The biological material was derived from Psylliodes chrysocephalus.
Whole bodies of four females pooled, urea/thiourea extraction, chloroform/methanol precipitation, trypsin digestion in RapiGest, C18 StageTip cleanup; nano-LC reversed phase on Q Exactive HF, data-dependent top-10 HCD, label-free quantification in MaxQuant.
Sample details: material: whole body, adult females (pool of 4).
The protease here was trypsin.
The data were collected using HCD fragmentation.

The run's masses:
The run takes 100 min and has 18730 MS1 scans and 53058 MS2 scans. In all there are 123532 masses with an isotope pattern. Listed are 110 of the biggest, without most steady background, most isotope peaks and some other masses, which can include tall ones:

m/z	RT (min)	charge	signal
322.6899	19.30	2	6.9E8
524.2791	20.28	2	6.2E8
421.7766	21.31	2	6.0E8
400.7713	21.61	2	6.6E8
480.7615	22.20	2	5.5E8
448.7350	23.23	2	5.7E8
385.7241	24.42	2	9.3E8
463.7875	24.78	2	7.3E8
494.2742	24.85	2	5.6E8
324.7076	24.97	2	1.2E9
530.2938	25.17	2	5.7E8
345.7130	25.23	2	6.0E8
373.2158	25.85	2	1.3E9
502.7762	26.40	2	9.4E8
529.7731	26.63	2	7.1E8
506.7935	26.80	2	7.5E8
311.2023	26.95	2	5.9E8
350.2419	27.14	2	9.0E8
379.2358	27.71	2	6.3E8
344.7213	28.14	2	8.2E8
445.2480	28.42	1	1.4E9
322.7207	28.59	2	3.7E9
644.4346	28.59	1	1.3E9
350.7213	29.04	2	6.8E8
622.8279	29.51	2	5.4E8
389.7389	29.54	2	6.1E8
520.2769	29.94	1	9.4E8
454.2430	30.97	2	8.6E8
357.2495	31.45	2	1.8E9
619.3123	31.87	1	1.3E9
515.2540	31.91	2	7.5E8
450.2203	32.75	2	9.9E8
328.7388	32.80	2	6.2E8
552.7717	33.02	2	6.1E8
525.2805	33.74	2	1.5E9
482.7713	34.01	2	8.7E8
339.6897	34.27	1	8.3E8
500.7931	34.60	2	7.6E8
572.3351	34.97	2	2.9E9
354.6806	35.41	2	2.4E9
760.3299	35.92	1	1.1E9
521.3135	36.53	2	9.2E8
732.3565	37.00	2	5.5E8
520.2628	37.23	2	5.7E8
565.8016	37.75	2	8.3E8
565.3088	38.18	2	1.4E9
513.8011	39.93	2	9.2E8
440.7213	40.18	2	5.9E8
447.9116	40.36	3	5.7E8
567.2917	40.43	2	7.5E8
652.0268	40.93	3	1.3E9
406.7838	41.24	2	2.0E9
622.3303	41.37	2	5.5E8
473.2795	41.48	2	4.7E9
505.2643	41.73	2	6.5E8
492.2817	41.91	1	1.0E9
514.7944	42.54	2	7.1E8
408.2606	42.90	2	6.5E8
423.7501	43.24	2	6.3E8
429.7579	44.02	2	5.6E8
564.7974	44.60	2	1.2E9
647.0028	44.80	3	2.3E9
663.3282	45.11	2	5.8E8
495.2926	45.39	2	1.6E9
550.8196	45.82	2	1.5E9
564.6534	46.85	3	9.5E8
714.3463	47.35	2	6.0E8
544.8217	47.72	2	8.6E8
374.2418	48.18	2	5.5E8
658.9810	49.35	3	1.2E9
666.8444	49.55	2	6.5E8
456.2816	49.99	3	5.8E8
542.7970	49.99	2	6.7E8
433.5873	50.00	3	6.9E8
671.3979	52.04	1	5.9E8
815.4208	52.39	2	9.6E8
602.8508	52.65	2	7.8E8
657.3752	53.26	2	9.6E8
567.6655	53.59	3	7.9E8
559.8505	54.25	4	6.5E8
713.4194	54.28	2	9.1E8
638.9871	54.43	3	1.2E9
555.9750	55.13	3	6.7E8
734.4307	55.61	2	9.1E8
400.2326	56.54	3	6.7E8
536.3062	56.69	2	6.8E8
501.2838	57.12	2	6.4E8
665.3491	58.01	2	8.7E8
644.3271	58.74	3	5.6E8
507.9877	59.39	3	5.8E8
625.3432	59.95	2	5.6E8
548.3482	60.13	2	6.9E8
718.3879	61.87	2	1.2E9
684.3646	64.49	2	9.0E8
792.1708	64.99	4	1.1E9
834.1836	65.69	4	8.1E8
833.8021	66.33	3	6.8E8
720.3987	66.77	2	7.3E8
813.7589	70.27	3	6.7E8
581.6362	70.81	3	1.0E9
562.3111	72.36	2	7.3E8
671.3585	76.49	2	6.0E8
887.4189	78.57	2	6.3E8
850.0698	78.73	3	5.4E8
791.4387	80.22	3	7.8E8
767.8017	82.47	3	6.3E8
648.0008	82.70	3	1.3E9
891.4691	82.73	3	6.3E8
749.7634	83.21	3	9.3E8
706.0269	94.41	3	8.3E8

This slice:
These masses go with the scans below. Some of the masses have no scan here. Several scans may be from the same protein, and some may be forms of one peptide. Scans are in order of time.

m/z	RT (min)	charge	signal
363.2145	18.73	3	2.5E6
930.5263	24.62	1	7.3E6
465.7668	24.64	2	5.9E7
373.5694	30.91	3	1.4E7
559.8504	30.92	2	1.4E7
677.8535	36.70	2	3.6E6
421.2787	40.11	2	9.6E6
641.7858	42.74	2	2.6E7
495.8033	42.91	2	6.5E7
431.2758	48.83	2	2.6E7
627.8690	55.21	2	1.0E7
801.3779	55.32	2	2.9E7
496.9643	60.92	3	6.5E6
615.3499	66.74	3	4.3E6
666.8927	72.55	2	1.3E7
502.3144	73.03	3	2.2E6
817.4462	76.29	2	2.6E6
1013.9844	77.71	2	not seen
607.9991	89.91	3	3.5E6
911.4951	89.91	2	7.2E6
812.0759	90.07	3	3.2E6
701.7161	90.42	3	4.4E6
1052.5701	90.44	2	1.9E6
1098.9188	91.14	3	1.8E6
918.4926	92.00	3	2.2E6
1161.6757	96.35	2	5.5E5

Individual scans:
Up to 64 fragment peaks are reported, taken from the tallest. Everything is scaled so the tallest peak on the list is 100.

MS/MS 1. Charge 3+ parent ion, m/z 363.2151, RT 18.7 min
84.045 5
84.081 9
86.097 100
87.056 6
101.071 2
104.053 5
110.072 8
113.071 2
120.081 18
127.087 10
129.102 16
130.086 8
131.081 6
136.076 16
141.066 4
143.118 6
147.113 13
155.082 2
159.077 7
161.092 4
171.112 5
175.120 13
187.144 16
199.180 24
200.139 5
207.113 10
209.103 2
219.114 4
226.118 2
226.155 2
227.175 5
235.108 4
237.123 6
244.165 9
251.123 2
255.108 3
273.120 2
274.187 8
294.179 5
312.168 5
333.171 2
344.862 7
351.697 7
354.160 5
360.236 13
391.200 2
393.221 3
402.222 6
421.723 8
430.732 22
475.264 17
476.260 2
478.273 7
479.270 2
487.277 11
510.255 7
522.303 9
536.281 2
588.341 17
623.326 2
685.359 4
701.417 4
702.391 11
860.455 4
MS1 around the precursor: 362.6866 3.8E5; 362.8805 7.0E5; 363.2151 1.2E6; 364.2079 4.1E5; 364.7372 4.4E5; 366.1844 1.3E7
Leading candidate: ILGTNIDGKR via the M+1 peak (99%)
Source protein: Small ribosomal subunit protein uS13 (PSYICH_LOCUS554, A0A9P0CGF3)
What each peak is: [(84.081, "immonium K-17"), (86.097, "immonium L/I"), (87.056, "immonium N"), (131.081, "int(GT-28)"), (141.066, "int(GT-18)"), (143.118, "int(LG-28)"), (159.077, "int(GT)"), (171.112, "int(LG)"), (175.120, "y1"), (199.180, "a2"), (227.175, "b2"), (255.108, "int(GTN-18)"), (273.120, "int(GTN)"), (351.697, "y6(2+)"), (360.236, "y3"), (393.221, "y7-18(2+)"), (402.222, "y7(2+)"), (421.723, "y8-18(2+)"), (430.732, "y8(2+)"), (475.264, "y4"), (478.273, "y9-18(2+)"), (487.277, "y9(2+)"), (588.341, "y5"), (685.359, "y6-17"), (702.391, "y6"), (860.455, "y8")]

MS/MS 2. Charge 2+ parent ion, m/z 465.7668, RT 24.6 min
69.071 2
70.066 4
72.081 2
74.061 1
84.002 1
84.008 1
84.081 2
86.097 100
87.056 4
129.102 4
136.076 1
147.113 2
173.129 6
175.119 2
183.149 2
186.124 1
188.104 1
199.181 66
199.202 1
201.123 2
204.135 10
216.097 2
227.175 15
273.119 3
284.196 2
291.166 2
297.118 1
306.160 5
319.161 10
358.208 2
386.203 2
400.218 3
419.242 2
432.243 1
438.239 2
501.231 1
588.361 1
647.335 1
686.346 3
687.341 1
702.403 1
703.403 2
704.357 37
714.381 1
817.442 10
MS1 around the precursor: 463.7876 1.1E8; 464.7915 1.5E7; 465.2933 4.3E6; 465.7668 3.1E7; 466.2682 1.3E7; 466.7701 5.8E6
Leading candidate: ILGTNIDGK (99%)
Source protein: Small ribosomal subunit protein uS13 (PSYICH_LOCUS554, A0A9P0CGF3)
What each peak is: [(74.061, "immonium T"), (84.081, "immonium K-17"), (86.097, "immonium L/I"), (87.056, "immonium N"), (129.102, "y1-18"), (147.113, "y1"), (186.124, "y2-18"), (188.104, "int(TN-28)"), (199.181, "a2"), (204.135, "y2"), (216.097, "int(TN)"), (227.175, "b2"), (273.119, "int(GTN)"), (284.196, "b3"), (319.161, "y3"), (386.203, "int(LGTN)"), (400.218, "y8-18(2+)"), (432.243, "y4"), (647.335, "y6"), (686.346, "y7-18"), (704.357, "y7"), (817.442, "y8")]

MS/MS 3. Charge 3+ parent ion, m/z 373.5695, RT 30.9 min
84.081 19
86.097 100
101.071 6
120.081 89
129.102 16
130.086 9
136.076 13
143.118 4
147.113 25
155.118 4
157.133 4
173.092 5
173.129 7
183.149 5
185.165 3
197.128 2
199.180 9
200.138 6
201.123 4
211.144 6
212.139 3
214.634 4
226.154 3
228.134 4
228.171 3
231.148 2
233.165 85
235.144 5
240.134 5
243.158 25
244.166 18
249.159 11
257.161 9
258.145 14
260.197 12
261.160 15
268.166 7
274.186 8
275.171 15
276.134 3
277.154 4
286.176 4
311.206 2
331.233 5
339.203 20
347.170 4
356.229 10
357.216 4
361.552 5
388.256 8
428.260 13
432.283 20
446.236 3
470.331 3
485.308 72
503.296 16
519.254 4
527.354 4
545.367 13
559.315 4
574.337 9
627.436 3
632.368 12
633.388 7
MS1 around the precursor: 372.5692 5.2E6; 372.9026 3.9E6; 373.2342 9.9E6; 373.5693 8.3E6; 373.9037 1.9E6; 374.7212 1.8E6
Leading candidate: KVQFALTAIK (99%)
Source protein: Small ribosomal subunit protein uS13 (PSYICH_LOCUS554, A0A9P0CGF3)
What each peak is: [(84.081, "immonium K-17"), (86.097, "immonium L/I"), (101.071, "immonium Q"), (120.081, "immonium F"), (129.102, "y1-18"), (130.086, "y1-17"), (147.113, "y1"), (173.092, "int(TA)"), (200.138, "int(VQ-28)"), (211.144, "b2-17"), (228.134, "int(VQ)"), (228.171, "b2"), (260.197, "y2"), (268.166, "int(ALT-18)"), (276.134, "int(QF)"), (286.176, "int(ALT)"), (331.233, "y3"), (339.203, "b3-17"), (347.170, "int(QFA)"), (356.229, "b3"), (357.216, "int(ALTA)"), (432.283, "y4"), (503.296, "b4"), (527.354, "y5-18"), (545.367, "y5"), (574.337, "b5")]

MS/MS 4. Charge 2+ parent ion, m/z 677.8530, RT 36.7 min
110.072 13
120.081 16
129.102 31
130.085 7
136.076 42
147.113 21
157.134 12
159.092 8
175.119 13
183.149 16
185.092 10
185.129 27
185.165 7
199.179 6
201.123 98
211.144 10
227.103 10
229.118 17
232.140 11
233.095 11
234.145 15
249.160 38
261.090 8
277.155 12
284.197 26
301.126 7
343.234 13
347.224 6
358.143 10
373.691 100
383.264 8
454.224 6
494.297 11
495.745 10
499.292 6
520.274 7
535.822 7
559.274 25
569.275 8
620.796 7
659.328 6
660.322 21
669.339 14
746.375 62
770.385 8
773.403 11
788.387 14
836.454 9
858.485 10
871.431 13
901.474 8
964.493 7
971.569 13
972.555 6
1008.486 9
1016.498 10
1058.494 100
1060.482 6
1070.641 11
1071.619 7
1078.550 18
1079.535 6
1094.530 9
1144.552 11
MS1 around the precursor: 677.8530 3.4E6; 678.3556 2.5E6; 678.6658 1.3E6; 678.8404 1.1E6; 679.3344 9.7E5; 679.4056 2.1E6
Leading candidate: LYNQENVFLSK (99%)
Source protein: Tubulin gamma chain (PSYICH_LOCUS15028, A0A9P0GM97)
What each peak is: [(120.081, "immonium F"), (129.102, "y1-18"), (130.085, "y1-17"), (136.076, "immonium Y"), (147.113, "y1"), (234.145, "y2"), (249.160, "a2"), (277.155, "b2"), (347.224, "y3"), (494.297, "y4"), (669.339, "parent-17(2+)"), (836.454, "y7"), (1008.486, "b8"), (1078.550, "y9")]

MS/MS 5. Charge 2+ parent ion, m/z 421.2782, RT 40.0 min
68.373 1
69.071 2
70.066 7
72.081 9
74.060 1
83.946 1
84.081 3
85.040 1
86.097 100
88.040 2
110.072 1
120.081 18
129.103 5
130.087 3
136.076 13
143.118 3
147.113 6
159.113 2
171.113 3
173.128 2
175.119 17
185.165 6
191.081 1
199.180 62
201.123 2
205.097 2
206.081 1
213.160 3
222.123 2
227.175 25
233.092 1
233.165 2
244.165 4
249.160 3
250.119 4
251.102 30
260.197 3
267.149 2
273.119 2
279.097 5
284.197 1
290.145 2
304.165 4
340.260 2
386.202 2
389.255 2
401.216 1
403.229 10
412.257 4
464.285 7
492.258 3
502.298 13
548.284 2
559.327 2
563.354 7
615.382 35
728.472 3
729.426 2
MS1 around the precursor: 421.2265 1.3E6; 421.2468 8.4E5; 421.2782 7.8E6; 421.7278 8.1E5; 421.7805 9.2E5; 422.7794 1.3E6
Leading candidate: IILVIDR (50%); alternatively IIIVLDR (45%)
Mass alone cannot separate the I and L versions.
Source protein: VWFA domain-containing protein (PSYICH_LOCUS740, A0A9P0CGC1)
What each peak is under the best match: [(72.081, "immonium V"), (86.097, "immonium L/I"), (88.040, "immonium D"), (175.119, "y1"), (185.165, "int(LV-28)"), (199.180, "a2"), (213.160, "int(LV)"), (227.175, "b2"), (273.119, "y2-17"), (290.145, "y2"), (340.260, "b3"), (386.202, "y3-17"), (403.229, "y3"), (502.298, "y4"), (615.382, "y5"), (728.472, "y6")]

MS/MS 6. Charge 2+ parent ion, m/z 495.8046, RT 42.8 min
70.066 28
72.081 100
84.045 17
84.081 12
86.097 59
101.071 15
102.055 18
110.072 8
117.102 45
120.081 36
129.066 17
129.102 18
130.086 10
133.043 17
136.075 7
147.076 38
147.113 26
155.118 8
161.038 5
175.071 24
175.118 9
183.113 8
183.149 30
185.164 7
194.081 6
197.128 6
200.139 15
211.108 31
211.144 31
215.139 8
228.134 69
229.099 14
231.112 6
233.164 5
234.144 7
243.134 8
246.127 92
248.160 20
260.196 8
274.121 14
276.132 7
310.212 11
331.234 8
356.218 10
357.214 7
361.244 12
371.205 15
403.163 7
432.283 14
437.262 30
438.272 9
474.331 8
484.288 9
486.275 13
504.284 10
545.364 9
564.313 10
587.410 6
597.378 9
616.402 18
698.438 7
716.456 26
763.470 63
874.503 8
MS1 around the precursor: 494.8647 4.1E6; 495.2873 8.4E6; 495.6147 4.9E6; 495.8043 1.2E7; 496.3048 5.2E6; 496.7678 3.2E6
Compared with scan 3, this peptide measures about 128.09 Da lighter. Shared peaks include scan 3's y1, y2, y3, y4 and y5. Moved by the same mass: that scan's b3 to 228.134 (b2 here).
Leading candidate: VQFALTAIK (99%)
Source protein: Small ribosomal subunit protein uS13 (PSYICH_LOCUS554, A0A9P0CGF3)
What each peak is: [(72.081, "immonium V"), (84.045, "immonium Q-17"), (84.081, "immonium K-17"), (86.097, "immonium L/I"), (101.071, "immonium Q"), (120.081, "immonium F"), (129.102, "y1-18"), (130.086, "y1-17"), (147.113, "y1"), (197.128, "int(LT-18)"), (200.139, "a2"), (211.108, "b2-17"), (215.139, "int(LT)"), (228.134, "b2"), (260.196, "y2"), (276.132, "int(QF)"), (331.234, "y3"), (357.214, "int(ALTA)"), (432.283, "y4"), (437.262, "y8-18(2+)"), (545.364, "y5"), (616.402, "y6"), (763.470, "y7"), (874.503, "y8-17")]
Probably co-isolated: C(+57.02)IEILLTK, charge 2, m/z 495.29; its peaks: y2 248.160, b2 274.121, y3 361.244, b3 403.163, y4 474.331, y5 587.410, y6 716.456

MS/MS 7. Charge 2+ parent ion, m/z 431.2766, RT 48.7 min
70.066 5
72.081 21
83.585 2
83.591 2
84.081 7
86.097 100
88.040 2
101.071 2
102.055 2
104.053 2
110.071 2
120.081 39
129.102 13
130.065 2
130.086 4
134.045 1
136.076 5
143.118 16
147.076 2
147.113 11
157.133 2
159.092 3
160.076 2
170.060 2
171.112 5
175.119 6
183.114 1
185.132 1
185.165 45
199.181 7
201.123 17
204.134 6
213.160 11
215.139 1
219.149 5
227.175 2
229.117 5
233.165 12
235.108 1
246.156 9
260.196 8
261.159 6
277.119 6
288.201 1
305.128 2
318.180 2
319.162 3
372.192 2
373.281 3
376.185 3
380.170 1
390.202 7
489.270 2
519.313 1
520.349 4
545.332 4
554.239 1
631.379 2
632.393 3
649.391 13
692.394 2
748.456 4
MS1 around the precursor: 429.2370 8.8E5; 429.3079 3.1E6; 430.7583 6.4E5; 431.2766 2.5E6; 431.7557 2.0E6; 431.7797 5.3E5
Leading candidate: LVEFLIK (99%)
Source protein: Protein Mo25 (PSYICH_LOCUS6002, A0A9P0CK30)
What each peak is: [(72.081, "immonium V"), (84.081, "immonium K-17"), (86.097, "immonium L/I"), (102.055, "immonium E"), (120.081, "immonium F"), (129.102, "y1-18"), (130.086, "y1-17"), (147.113, "y1"), (185.165, "a2"), (199.181, "int(LI-28)"), (201.123, "int(VE-28)"), (213.160, "b2"), (227.175, "int(LI)"), (229.117, "int(VE)"), (233.165, "int(FL-28)"), (260.196, "y2"), (261.159, "int(FL)"), (277.119, "int(EF)"), (372.192, "int(EFL-18)"), (373.281, "y3"), (376.185, "int(VEF)"), (390.202, "int(EFL)"), (489.270, "b4"), (520.349, "y4"), (631.379, "y5-18"), (649.391, "y5"), (748.456, "y6")]

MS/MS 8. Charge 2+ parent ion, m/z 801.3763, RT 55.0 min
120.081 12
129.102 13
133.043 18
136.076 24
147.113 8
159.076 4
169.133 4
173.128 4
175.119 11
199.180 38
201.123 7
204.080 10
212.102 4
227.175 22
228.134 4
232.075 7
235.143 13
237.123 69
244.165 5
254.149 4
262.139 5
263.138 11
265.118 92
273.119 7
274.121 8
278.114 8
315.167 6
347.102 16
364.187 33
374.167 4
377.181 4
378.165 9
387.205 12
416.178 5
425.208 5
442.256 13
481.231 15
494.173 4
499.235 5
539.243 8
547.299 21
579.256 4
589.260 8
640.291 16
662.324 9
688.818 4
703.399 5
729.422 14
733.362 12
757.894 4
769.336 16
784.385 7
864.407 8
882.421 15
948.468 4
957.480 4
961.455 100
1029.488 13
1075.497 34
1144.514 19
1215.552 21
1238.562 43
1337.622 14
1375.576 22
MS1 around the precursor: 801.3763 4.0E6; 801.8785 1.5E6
Leading candidate: ILC(+57.02)ADFLETNYDK (99%)
Source protein: Protein Mo25 (PSYICH_LOCUS6002, A0A9P0CK30)
What each peak is: [(120.081, "immonium F"), (129.102, "y1-18"), (133.043, "immonium C(cam)"), (136.076, "immonium Y"), (147.113, "y1"), (199.180, "a2"), (227.175, "b2"), (262.139, "y2"), (347.102, "int(C(+57.02)AD)"), (387.205, "b3"), (494.173, "int(C(+57.02)ADF)"), (539.243, "y4"), (640.291, "y5"), (769.336, "y6"), (864.407, "y7-18"), (882.421, "y7"), (1029.488, "y8"), (1144.514, "y9"), (1215.552, "y10"), (1375.576, "y11")]

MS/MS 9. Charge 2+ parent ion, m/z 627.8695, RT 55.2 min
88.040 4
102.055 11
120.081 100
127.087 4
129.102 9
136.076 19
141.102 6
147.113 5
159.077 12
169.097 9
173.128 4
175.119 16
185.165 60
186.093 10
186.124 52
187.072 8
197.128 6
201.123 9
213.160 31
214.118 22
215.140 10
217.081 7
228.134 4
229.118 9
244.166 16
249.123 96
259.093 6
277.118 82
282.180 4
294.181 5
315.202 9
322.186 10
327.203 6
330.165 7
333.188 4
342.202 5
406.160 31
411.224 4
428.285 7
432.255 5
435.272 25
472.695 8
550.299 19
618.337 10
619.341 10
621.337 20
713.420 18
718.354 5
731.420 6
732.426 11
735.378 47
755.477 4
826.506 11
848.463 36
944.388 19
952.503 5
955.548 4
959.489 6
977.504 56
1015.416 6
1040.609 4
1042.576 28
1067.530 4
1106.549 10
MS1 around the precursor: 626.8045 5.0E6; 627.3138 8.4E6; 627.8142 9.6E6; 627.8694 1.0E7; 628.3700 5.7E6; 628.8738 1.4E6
Leading candidate: VLSELGLDIAPK (99%)
Source protein: DRBM domain-containing protein (PSYICH_LOCUS4179, A0A9P0CGT5)
What each peak is: [(88.040, "immonium D"), (102.055, "immonium E"), (129.102, "y1-18"), (147.113, "y1"), (185.165, "a2"), (213.160, "b2"), (244.166, "y2"), (282.180, "b3-18"), (315.202, "y3"), (411.224, "b4-18"), (428.285, "y4"), (713.420, "y7"), (826.506, "y8"), (955.548, "y9"), (1042.576, "y10")]
Probably co-isolated: FEELNADLFR, charge 2, m/z 627.31; its peaks: y1 175.119, b2 277.118, y2 322.186, b3 406.160, y3 435.272, y4 550.299, y5 621.337, y6 735.378, y7 848.463, y8 977.504, y9 1106.549

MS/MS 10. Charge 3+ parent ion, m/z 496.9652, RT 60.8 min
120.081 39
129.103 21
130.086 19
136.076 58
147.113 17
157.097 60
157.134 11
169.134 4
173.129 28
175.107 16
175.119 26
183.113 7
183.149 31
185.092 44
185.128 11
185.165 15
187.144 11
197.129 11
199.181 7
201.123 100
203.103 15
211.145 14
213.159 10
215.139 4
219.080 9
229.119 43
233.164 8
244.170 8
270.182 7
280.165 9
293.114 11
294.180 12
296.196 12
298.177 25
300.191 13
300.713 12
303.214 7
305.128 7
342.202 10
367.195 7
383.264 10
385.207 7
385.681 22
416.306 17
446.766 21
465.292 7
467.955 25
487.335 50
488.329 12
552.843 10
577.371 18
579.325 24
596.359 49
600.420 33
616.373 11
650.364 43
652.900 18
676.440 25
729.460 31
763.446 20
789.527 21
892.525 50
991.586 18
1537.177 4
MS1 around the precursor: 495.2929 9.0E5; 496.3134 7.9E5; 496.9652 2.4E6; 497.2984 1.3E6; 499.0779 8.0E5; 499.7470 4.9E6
Leading candidate: SPISLVYEIALKR (99%)
Source protein: DRBM domain-containing protein (PSYICH_LOCUS4179, A0A9P0CGT5)
What each peak is: [(136.076, "immonium Y"), (157.097, "a2"), (157.134, "int(IA-28)"), (173.129, "int(IS-28)"), (175.119, "y1"), (183.113, "int(IS-18)"), (183.149, "int(PI-28)"), (185.092, "b2"), (185.128, "int(IA)"), (185.165, "int(LV-28)"), (201.123, "int(IS)"), (211.145, "int(PI)"), (213.159, "int(LV)"), (244.170, "y4(2+)"), (270.182, "a3"), (280.165, "b3-18"), (293.114, "int(YE)"), (298.177, "b3"), (300.191, "int(SLV)"), (300.713, "y5(2+)"), (303.214, "y2"), (367.195, "b4-18"), (385.207, "b4"), (446.766, "y7(2+)"), (467.955, "y12(3+)"), (487.335, "y4"), (552.843, "y9(2+)"), (596.359, "y10(2+)"), (600.420, "y5"), (652.900, "y11(2+)"), (729.460, "y6"), (892.525, "y7"), (991.586, "y8")]
Probably co-isolated: DLLAYLQR, charge 2, m/z 496.28; its peaks: b2 229.119, b3 342.202, y4 579.325, y5 650.364, y6 763.446

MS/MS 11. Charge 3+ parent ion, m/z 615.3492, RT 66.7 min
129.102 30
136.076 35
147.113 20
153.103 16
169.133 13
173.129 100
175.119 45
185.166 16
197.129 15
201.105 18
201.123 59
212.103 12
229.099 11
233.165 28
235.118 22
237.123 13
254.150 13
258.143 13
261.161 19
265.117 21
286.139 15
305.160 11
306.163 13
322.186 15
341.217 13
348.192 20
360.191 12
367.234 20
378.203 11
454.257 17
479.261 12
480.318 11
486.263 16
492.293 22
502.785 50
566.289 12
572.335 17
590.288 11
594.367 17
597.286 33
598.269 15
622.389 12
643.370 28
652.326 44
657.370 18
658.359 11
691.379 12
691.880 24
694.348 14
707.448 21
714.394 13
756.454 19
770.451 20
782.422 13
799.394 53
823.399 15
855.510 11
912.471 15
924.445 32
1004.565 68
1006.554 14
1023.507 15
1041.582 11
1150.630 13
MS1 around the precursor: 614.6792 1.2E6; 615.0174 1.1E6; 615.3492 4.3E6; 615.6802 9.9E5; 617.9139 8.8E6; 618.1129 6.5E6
Leading candidate: QLVPGVLLVTEQSGFQK via the M+1 peak (90%)
Source protein: DRBM domain-containing protein (PSYICH_LOCUS4179, A0A9P0CGT5)
What each peak is: [(129.102, "y1-18"), (147.113, "y1"), (258.143, "y2-17"), (341.217, "b3"), (479.261, "y4"), (566.289, "y5"), (594.367, "b6"), (694.348, "y6"), (707.448, "b7"), (823.399, "y7"), (924.445, "y8"), (1023.507, "y9")]

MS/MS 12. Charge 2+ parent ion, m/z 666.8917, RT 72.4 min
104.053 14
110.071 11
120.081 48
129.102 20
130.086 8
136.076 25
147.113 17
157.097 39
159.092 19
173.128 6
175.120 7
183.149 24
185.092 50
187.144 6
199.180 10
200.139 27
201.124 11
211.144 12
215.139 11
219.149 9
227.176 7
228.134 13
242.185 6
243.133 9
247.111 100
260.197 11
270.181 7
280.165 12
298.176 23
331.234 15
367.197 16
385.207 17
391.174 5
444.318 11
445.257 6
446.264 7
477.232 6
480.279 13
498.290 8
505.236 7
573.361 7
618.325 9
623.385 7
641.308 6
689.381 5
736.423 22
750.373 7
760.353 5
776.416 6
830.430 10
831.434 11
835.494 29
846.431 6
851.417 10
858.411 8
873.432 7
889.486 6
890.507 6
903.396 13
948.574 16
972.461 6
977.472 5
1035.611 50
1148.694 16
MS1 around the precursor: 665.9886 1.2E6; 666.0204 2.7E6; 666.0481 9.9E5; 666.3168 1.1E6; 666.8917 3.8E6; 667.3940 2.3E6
Against scan 10, the neutral mass is about 156.10 Da lighter. Recurring here: scan 10's b2, b3 and b4. Moved by the same mass: scan 10's y2 to 147.113 (y1 here), y4 to 331.234 (y3 here), y5 to 444.318 (y4 here), y6 to 573.361 (y5 here), y7 to 736.423 (y6 here).
Leading candidate: SPISLVYEIALK (99%)
Source protein: DRBM domain-containing protein (PSYICH_LOCUS4179, A0A9P0CGT5)
What each peak is: [(129.102, "y1-18"), (130.086, "y1-17"), (136.076, "immonium Y"), (147.113, "y1"), (157.097, "a2"), (173.128, "int(IS-28)"), (183.149, "int(PI-28)"), (185.092, "b2"), (201.124, "int(IS)"), (211.144, "int(PI)"), (215.139, "int(EI-28)"), (242.185, "y2-18"), (243.133, "int(EI)"), (260.197, "y2"), (270.181, "a3"), (280.165, "b3-18"), (298.176, "b3"), (331.234, "y3"), (367.197, "b4-18"), (385.207, "b4"), (444.318, "y4"), (477.232, "int(YEIA)"), (480.279, "b5-18"), (498.290, "b5"), (573.361, "y5"), (736.423, "y6"), (835.494, "y7"), (948.574, "y8"), (1035.611, "y9"), (1148.694, "y10")]

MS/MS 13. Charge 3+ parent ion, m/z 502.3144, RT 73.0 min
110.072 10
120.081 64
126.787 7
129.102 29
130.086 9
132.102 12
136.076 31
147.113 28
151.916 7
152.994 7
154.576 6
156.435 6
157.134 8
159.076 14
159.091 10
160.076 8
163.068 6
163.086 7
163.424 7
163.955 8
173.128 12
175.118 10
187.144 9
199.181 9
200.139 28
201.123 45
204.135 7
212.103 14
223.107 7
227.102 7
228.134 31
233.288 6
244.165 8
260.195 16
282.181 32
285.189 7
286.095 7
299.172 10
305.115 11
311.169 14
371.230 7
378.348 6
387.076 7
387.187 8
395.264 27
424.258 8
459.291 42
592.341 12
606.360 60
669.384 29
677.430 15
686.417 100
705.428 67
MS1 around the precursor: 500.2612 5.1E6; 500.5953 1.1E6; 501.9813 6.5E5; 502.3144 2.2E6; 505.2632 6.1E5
Leading candidate: LPALPNVINIAQLK via the M+1 peak (99%)
Source protein: DRBM domain-containing protein (PSYICH_LOCUS4179, A0A9P0CGT5)
What each peak is: [(129.102, "y1-18"), (130.086, "y1-17"), (147.113, "y1"), (200.139, "int(IN-28)"), (212.103, "int(PN)"), (228.134, "int(IN)"), (260.195, "y2"), (282.181, "b3"), (299.172, "int(NIA)"), (311.169, "int(PNV)"), (371.230, "y3-17"), (395.264, "b4"), (459.291, "y4"), (592.341, "int(PALPNV)"), (606.360, "b6"), (677.430, "a7"), (686.417, "y6"), (705.428, "b7")]

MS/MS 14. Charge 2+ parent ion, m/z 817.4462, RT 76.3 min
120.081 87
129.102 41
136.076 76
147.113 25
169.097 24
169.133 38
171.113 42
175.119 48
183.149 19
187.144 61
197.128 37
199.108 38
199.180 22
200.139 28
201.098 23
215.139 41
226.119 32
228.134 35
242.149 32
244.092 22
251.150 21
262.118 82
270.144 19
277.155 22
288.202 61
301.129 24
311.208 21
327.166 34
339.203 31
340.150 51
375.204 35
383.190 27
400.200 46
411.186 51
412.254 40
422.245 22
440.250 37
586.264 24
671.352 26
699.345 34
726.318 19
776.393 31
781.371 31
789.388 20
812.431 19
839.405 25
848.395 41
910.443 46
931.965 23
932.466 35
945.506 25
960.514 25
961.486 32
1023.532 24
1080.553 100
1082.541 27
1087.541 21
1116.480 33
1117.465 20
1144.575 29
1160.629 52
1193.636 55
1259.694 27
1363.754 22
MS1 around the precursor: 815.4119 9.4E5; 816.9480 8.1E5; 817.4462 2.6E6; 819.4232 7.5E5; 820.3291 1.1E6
Leading candidate: TPAGLLGLAIC(+57.02)YDLR via the M+1 peak (99%)
Source protein: Nitrilase and fragile histidine triad fusion protein NitFhit (PSYICH_LOCUS6232, A0A9P0GDD2)
What each peak is: [(136.076, "immonium Y"), (171.113, "a2"), (175.119, "y1"), (199.108, "b2"), (226.119, "int(PAG)"), (242.149, "a3"), (270.144, "b3"), (288.202, "y2"), (327.166, "b4"), (339.203, "int(PAGL)"), (412.254, "a5"), (422.245, "b5-18"), (440.250, "b5"), (726.318, "y5"), (839.405, "y6"), (910.443, "y7"), (1023.532, "y8"), (1080.553, "y9"), (1193.636, "y10"), (1363.754, "y12")]

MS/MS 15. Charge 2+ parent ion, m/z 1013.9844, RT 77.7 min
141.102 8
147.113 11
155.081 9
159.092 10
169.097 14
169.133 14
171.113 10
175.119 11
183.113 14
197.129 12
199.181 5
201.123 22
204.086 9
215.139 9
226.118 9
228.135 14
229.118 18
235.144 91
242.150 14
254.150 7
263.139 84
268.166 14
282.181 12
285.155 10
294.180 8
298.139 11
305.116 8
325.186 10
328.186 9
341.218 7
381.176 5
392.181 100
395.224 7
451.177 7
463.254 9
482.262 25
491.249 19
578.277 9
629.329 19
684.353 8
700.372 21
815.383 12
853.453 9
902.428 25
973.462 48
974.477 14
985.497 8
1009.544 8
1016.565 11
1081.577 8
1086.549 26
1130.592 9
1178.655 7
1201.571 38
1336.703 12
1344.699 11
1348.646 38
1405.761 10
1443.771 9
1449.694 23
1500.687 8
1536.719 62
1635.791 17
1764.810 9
Leading candidate: YVEVSTFDIASDAFSTFK (99%)
Source protein: Protein Mo25 (PSYICH_LOCUS6002, A0A9P0CK30)
What each peak is: [(147.113, "y1"), (201.123, "int(VE-28)"), (229.118, "int(VE)"), (235.144, "a2"), (263.139, "b2"), (294.180, "y2"), (328.186, "int(VEV)"), (392.181, "b3"), (395.224, "y3"), (463.254, "a4"), (482.262, "y4"), (491.249, "b4"), (578.277, "b5"), (629.329, "y5"), (700.372, "y6"), (815.383, "y7"), (902.428, "y8"), (973.462, "y9"), (1086.549, "y10"), (1201.571, "y11"), (1348.646, "y12"), (1449.694, "y13"), (1536.719, "y14"), (1635.791, "y15"), (1764.810, "y16")]

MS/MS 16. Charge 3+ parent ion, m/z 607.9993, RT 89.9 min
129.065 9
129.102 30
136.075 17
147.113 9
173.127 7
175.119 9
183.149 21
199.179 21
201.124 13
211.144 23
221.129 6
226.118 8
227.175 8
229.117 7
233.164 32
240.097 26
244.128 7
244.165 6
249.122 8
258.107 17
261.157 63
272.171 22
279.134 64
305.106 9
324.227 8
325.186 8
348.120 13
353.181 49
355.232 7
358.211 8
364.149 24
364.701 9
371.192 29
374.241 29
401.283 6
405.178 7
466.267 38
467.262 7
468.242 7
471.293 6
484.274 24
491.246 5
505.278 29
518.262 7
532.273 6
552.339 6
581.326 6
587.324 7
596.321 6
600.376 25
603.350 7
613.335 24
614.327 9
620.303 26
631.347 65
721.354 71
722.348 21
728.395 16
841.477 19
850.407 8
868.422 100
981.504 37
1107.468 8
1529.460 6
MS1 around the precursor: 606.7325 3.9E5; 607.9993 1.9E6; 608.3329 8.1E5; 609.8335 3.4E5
Leading candidate: EQLLFPLIFTDMLNK (99%)
Source protein: Small ribosomal subunit protein uS9m (PSYICH_LOCUS9284, A0A9P0CYB0)
What each peak is: [(129.102, "y1-18"), (147.113, "y1"), (183.149, "int(PL-28)"), (199.179, "int(LL-28)"), (211.144, "int(PL)"), (221.129, "int(FT-28)"), (227.175, "int(LL)"), (240.097, "b2-18"), (244.128, "y2-17"), (249.122, "int(FT)"), (258.107, "b2"), (261.157, "y2"), (324.227, "int(PLI)"), (348.120, "int(TDM)"), (353.181, "b3-18"), (355.232, "int(QLL)"), (358.211, "int(LFP)"), (364.149, "int(FTD)"), (371.192, "b3"), (374.241, "y3"), (466.267, "b4-18"), (471.293, "int(LLFP)"), (484.274, "b4"), (505.278, "y4"), (587.324, "y10-18(2+)"), (596.321, "y10(2+)"), (603.350, "a5"), (613.335, "b5-18"), (620.303, "y5"), (631.347, "b5"), (721.354, "y6"), (728.395, "b6"), (841.477, "b7"), (850.407, "y7-18"), (868.422, "y7"), (981.504, "y8")]

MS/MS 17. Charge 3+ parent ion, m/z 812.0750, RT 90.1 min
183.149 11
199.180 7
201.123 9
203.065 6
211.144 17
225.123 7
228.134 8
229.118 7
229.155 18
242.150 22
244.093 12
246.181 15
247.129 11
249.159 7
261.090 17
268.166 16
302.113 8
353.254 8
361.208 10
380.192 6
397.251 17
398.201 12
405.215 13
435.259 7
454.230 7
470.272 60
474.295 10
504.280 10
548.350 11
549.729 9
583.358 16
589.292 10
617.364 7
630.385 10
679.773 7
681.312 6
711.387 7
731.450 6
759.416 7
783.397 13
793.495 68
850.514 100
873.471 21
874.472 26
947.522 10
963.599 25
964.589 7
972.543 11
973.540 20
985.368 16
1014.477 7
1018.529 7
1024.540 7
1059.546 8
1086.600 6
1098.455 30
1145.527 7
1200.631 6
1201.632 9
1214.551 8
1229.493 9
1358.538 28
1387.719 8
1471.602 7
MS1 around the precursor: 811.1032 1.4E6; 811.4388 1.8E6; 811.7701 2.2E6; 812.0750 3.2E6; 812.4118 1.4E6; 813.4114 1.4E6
Leading candidate: YPSYMNNDLMELLGPLIPTPR (90%)
Source protein: Tubulin gamma chain (PSYICH_LOCUS15028, A0A9P0GM97)
What each peak is: [(183.149, "int(PL-28)"), (201.123, "int(DL-28)"), (211.144, "int(PL)"), (229.118, "int(DL)"), (261.090, "int(ME)"), (268.166, "int(LGP)"), (397.251, "y7(2+)"), (470.272, "y4"), (583.358, "y5"), (793.495, "y7"), (850.514, "y8"), (963.599, "y9"), (985.368, "b8"), (1098.455, "b9"), (1229.493, "b10"), (1358.538, "b11")]

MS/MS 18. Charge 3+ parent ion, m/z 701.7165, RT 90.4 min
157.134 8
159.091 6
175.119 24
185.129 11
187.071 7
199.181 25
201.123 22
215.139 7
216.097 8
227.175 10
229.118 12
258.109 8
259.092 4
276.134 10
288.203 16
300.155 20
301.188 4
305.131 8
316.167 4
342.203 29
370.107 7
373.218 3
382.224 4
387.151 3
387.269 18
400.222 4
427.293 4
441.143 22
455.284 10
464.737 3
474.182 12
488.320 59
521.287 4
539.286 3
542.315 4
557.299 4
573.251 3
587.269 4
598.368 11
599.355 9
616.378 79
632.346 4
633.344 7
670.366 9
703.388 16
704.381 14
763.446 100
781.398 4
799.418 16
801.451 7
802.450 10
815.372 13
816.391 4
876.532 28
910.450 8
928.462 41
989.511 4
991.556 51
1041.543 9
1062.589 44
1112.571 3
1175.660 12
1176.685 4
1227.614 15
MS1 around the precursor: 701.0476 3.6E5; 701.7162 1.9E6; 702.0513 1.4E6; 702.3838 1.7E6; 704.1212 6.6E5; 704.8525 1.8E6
Leading candidate: LLDLSQEEIADLFQTVIR (99%)
Source protein: Nitrilase and fragile histidine triad fusion protein NitFhit (PSYICH_LOCUS6232, A0A9P0GDD2)
What each peak is: [(157.134, "int(IA-28)"), (175.119, "y1"), (185.129, "int(IA)"), (187.071, "int(AD)"), (199.181, "a2"), (201.123, "int(LS)"), (216.097, "int(SQ)"), (227.175, "b2"), (229.118, "int(LD)"), (258.109, "int(QE)"), (259.092, "int(EE)"), (276.134, "int(FQ)"), (288.203, "y2"), (300.155, "int(IAD)"), (342.203, "b3"), (373.218, "y6-18(2+)"), (382.224, "y6(2+)"), (387.151, "int(QEE)"), (387.269, "y3"), (427.293, "a4"), (455.284, "b4"), (474.182, "int(SQEE)"), (488.320, "y4"), (542.315, "b5"), (598.368, "y5-18"), (599.355, "y5-17"), (616.378, "y5"), (670.366, "b6"), (763.446, "y6"), (781.398, "b7-18"), (799.418, "b7"), (876.532, "y7"), (910.450, "b8-18"), (928.462, "b8"), (991.556, "y8"), (1041.543, "b9"), (1062.589, "y9"), (1112.571, "b10"), (1175.660, "y10"), (1227.614, "b11")]

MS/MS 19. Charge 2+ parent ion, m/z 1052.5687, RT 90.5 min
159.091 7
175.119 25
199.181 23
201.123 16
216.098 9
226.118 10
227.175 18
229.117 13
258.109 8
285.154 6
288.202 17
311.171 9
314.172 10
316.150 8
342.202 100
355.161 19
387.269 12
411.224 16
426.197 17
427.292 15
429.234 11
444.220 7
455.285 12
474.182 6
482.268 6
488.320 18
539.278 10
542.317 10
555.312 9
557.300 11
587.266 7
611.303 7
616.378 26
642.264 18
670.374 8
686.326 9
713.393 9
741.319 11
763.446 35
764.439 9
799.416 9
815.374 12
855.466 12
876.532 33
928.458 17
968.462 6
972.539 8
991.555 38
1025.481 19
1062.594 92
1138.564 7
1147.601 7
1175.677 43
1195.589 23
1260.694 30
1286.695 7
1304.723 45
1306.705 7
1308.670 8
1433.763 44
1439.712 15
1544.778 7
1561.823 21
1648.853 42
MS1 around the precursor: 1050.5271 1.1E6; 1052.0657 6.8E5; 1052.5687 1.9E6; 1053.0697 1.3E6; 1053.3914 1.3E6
Leading candidate: LLDLSQEEIADLFQTVIR via the M+1 peak (99%)
Source protein: Nitrilase and fragile histidine triad fusion protein NitFhit (PSYICH_LOCUS6232, A0A9P0GDD2)
What each peak is: [(175.119, "y1"), (199.181, "a2"), (201.123, "int(LS)"), (216.098, "int(SQ)"), (227.175, "b2"), (229.117, "int(LD)"), (258.109, "int(QE)"), (288.202, "y2"), (314.172, "int(EIA)"), (316.150, "int(DLS)"), (342.202, "b3"), (387.269, "y3"), (427.292, "a4"), (429.234, "int(LDLS)"), (455.285, "b4"), (474.182, "int(SQEE)"), (488.320, "y4"), (542.317, "b5"), (616.378, "y5"), (670.374, "b6"), (763.446, "y6"), (799.416, "b7"), (876.532, "y7"), (928.458, "b8"), (991.555, "y8"), (1062.594, "y9"), (1175.677, "y10"), (1304.723, "y11"), (1433.763, "y12"), (1561.823, "y13"), (1648.853, "y14")]

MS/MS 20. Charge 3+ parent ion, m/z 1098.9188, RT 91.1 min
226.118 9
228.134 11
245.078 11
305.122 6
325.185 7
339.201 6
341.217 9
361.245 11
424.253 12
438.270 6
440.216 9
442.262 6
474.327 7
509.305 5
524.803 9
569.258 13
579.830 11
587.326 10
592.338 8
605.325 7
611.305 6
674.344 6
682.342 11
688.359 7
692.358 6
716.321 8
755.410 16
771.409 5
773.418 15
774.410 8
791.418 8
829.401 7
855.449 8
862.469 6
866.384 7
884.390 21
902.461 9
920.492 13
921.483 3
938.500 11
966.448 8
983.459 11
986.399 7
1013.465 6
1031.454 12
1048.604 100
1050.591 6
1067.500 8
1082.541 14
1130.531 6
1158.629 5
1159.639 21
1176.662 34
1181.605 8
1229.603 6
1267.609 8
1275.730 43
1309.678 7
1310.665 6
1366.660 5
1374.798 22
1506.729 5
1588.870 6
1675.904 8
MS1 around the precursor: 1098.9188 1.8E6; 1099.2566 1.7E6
Leading candidate: LVQTYSVFPNLDEISDVVVQPYNSLLTLK (99%)
Source protein: Tubulin gamma chain (PSYICH_LOCUS15028, A0A9P0GM97)
What each peak is: [(226.118, "int(QP)"), (228.134, "int(VQ)"), (245.078, "int(DE)"), (325.185, "int(PNL)"), (341.217, "b3"), (361.245, "y3"), (424.253, "b4-18"), (440.216, "int(PNLD)"), (442.262, "b4"), (474.327, "y4"), (524.803, "y9(2+)"), (569.258, "int(PNLDE)"), (579.830, "y10-18(2+)"), (587.326, "b5-18"), (605.325, "b5"), (674.344, "b6-18"), (682.342, "int(PNLDEI)"), (688.359, "int(PYNSLL)"), (692.358, "b6"), (773.418, "b7-18"), (774.410, "b7-17"), (791.418, "b7"), (920.492, "b8-18"), (921.483, "b8-17"), (938.500, "b8"), (1048.604, "y9"), (1158.629, "y10-18"), (1159.639, "y10-17"), (1176.662, "y10"), (1275.730, "y11"), (1374.798, "y12"), (1506.729, "b13"), (1588.870, "y14"), (1675.904, "y15")]

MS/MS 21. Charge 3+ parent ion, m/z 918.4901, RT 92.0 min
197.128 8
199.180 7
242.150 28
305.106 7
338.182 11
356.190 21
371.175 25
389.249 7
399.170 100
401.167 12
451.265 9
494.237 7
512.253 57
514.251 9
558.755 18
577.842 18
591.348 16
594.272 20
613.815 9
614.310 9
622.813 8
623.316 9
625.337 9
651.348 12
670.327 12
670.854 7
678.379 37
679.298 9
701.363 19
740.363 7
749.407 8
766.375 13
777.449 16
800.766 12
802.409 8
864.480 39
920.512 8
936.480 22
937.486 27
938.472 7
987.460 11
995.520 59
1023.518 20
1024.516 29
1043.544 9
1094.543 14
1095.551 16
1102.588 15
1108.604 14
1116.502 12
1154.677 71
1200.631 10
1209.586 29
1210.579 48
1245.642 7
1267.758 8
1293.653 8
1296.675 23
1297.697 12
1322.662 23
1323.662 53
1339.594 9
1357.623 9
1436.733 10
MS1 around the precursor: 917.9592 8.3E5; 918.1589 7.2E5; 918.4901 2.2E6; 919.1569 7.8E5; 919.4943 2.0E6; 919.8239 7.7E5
Leading candidate: IQNPTFTQINSLVSTIMSVSTTTLR via the M+1 peak (98%)
Source protein: Tubulin gamma chain (PSYICH_LOCUS15028, A0A9P0GM97)
What each peak is: [(242.150, "b2"), (338.182, "b3-18"), (356.190, "b3"), (389.249, "y3"), (591.348, "y5"), (678.379, "y6"), (701.363, "b6"), (777.449, "y7"), (802.409, "b7"), (864.480, "y8"), (995.520, "y9"), (1043.544, "b9"), (1108.604, "y10"), (1296.675, "y12")]

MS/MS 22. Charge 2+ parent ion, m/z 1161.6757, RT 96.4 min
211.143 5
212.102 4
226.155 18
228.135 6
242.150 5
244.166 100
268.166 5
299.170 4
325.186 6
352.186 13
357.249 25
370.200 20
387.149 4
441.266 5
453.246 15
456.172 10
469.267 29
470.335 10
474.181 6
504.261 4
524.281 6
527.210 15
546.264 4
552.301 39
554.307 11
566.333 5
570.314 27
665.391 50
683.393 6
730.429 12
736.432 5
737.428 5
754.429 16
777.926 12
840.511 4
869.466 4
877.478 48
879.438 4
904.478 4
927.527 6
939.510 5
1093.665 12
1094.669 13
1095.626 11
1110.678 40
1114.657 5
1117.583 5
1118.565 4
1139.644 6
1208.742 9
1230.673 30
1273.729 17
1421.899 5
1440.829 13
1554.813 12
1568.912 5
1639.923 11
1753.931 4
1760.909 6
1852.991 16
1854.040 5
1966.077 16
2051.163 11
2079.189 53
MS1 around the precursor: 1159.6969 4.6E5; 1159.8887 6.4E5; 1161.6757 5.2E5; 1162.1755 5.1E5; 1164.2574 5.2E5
Leading candidate: not identified

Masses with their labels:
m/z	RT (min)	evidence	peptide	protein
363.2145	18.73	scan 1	ILGTNIDGKR via the M+1 peak	Small ribosomal subunit protein uS13 (A0A9P0CGF3)
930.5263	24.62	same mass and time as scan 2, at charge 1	ILGTNIDGK	Small ribosomal subunit protein uS13 (A0A9P0CGF3)
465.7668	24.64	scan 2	ILGTNIDGK	Small ribosomal subunit protein uS13 (A0A9P0CGF3)
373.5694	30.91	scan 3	KVQFALTAIK	Small ribosomal subunit protein uS13 (A0A9P0CGF3)
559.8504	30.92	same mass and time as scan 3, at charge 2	KVQFALTAIK	Small ribosomal subunit protein uS13 (A0A9P0CGF3)
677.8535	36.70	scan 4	LYNQENVFLSK	Tubulin gamma chain (A0A9P0GM97)
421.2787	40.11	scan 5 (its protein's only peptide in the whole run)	IILVIDR (I or L uncertain)	VWFA domain-containing protein (A0A9P0CGC1) (rests on one peptide)
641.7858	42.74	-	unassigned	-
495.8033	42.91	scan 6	VQFALTAIK	Small ribosomal subunit protein uS13 (A0A9P0CGF3)
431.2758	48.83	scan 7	LVEFLIK	Protein Mo25 (A0A9P0CK30)
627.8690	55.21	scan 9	VLSELGLDIAPK	DRBM domain-containing protein (A0A9P0CGT5)
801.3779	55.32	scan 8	ILC(+57.02)ADFLETNYDK	Protein Mo25 (A0A9P0CK30)
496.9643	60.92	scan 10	SPISLVYEIALKR	DRBM domain-containing protein (A0A9P0CGT5)
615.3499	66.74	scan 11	QLVPGVLLVTEQSGFQK via the M+1 peak	DRBM domain-containing protein (A0A9P0CGT5)
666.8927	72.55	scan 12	SPISLVYEIALK	DRBM domain-containing protein (A0A9P0CGT5)
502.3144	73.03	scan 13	LPALPNVINIAQLK via the M+1 peak	DRBM domain-containing protein (A0A9P0CGT5)
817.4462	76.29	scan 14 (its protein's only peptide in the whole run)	TPAGLLGLAIC(+57.02)YDLR via the M+1 peak	Nitrilase and fragile histidine triad fusion protein NitFhit (A0A9P0GDD2) (rests on one peptide)
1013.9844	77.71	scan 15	YVEVSTFDIASDAFSTFK	Protein Mo25 (A0A9P0CK30)
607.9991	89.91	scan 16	EQLLFPLIFTDMLNK	Small ribosomal subunit protein uS9m (A0A9P0CYB0)
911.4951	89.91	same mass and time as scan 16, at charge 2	EQLLFPLIFTDMLNK	Small ribosomal subunit protein uS9m (A0A9P0CYB0)
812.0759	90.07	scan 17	YPSYMNNDLMELLGPLIPTPR	Tubulin gamma chain (A0A9P0GM97)
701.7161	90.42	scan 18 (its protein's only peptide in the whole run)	LLDLSQEEIADLFQTVIR	Nitrilase and fragile histidine triad fusion protein NitFhit (A0A9P0GDD2) (rests on one peptide)
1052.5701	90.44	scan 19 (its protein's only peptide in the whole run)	LLDLSQEEIADLFQTVIR via the M+1 peak	Nitrilase and fragile histidine triad fusion protein NitFhit (A0A9P0GDD2) (rests on one peptide)
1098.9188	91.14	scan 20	LVQTYSVFPNLDEISDVVVQPYNSLLTLK	Tubulin gamma chain (A0A9P0GM97)
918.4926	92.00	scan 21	IQNPTFTQINSLVSTIMSVSTTTLR via the M+1 peak	Tubulin gamma chain (A0A9P0GM97)
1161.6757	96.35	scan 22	unassigned	-

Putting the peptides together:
- Scans 1, 2, 3 and 6: 4 peptides of Small ribosomal subunit protein uS13 (PSYICH_LOCUS554, A0A9P0CGF3). These scans cover residues 15-34 of its 152 residues.
- Scans 4, 17, 20 and 21: 4 peptides of Tubulin gamma chain (PSYICH_LOCUS15028, A0A9P0GM97). These scans cover residues 85-95, 165-193 and 220-265 of its 448 residues.
- Scans 7, 8 and 15: 3 peptides of Protein Mo25 (PSYICH_LOCUS6002, A0A9P0CK30). These scans cover residues 169-186, 194-206 and 299-305 of its 336 residues.
- Scans 9, 10, 11, 12 and 13: 5 peptides of DRBM domain-containing protein (PSYICH_LOCUS4179, A0A9P0CGT5). These scans cover residues 362-374, 430-443, 592-608 and 698-709 of its 737 residues.
- Scans 14, 18 and 19: 2 peptides of Nitrilase and fragile histidine triad fusion protein NitFhit (PSYICH_LOCUS6232, A0A9P0GDD2). These scans cover residues 155-169 and 347-364 of its 448 residues.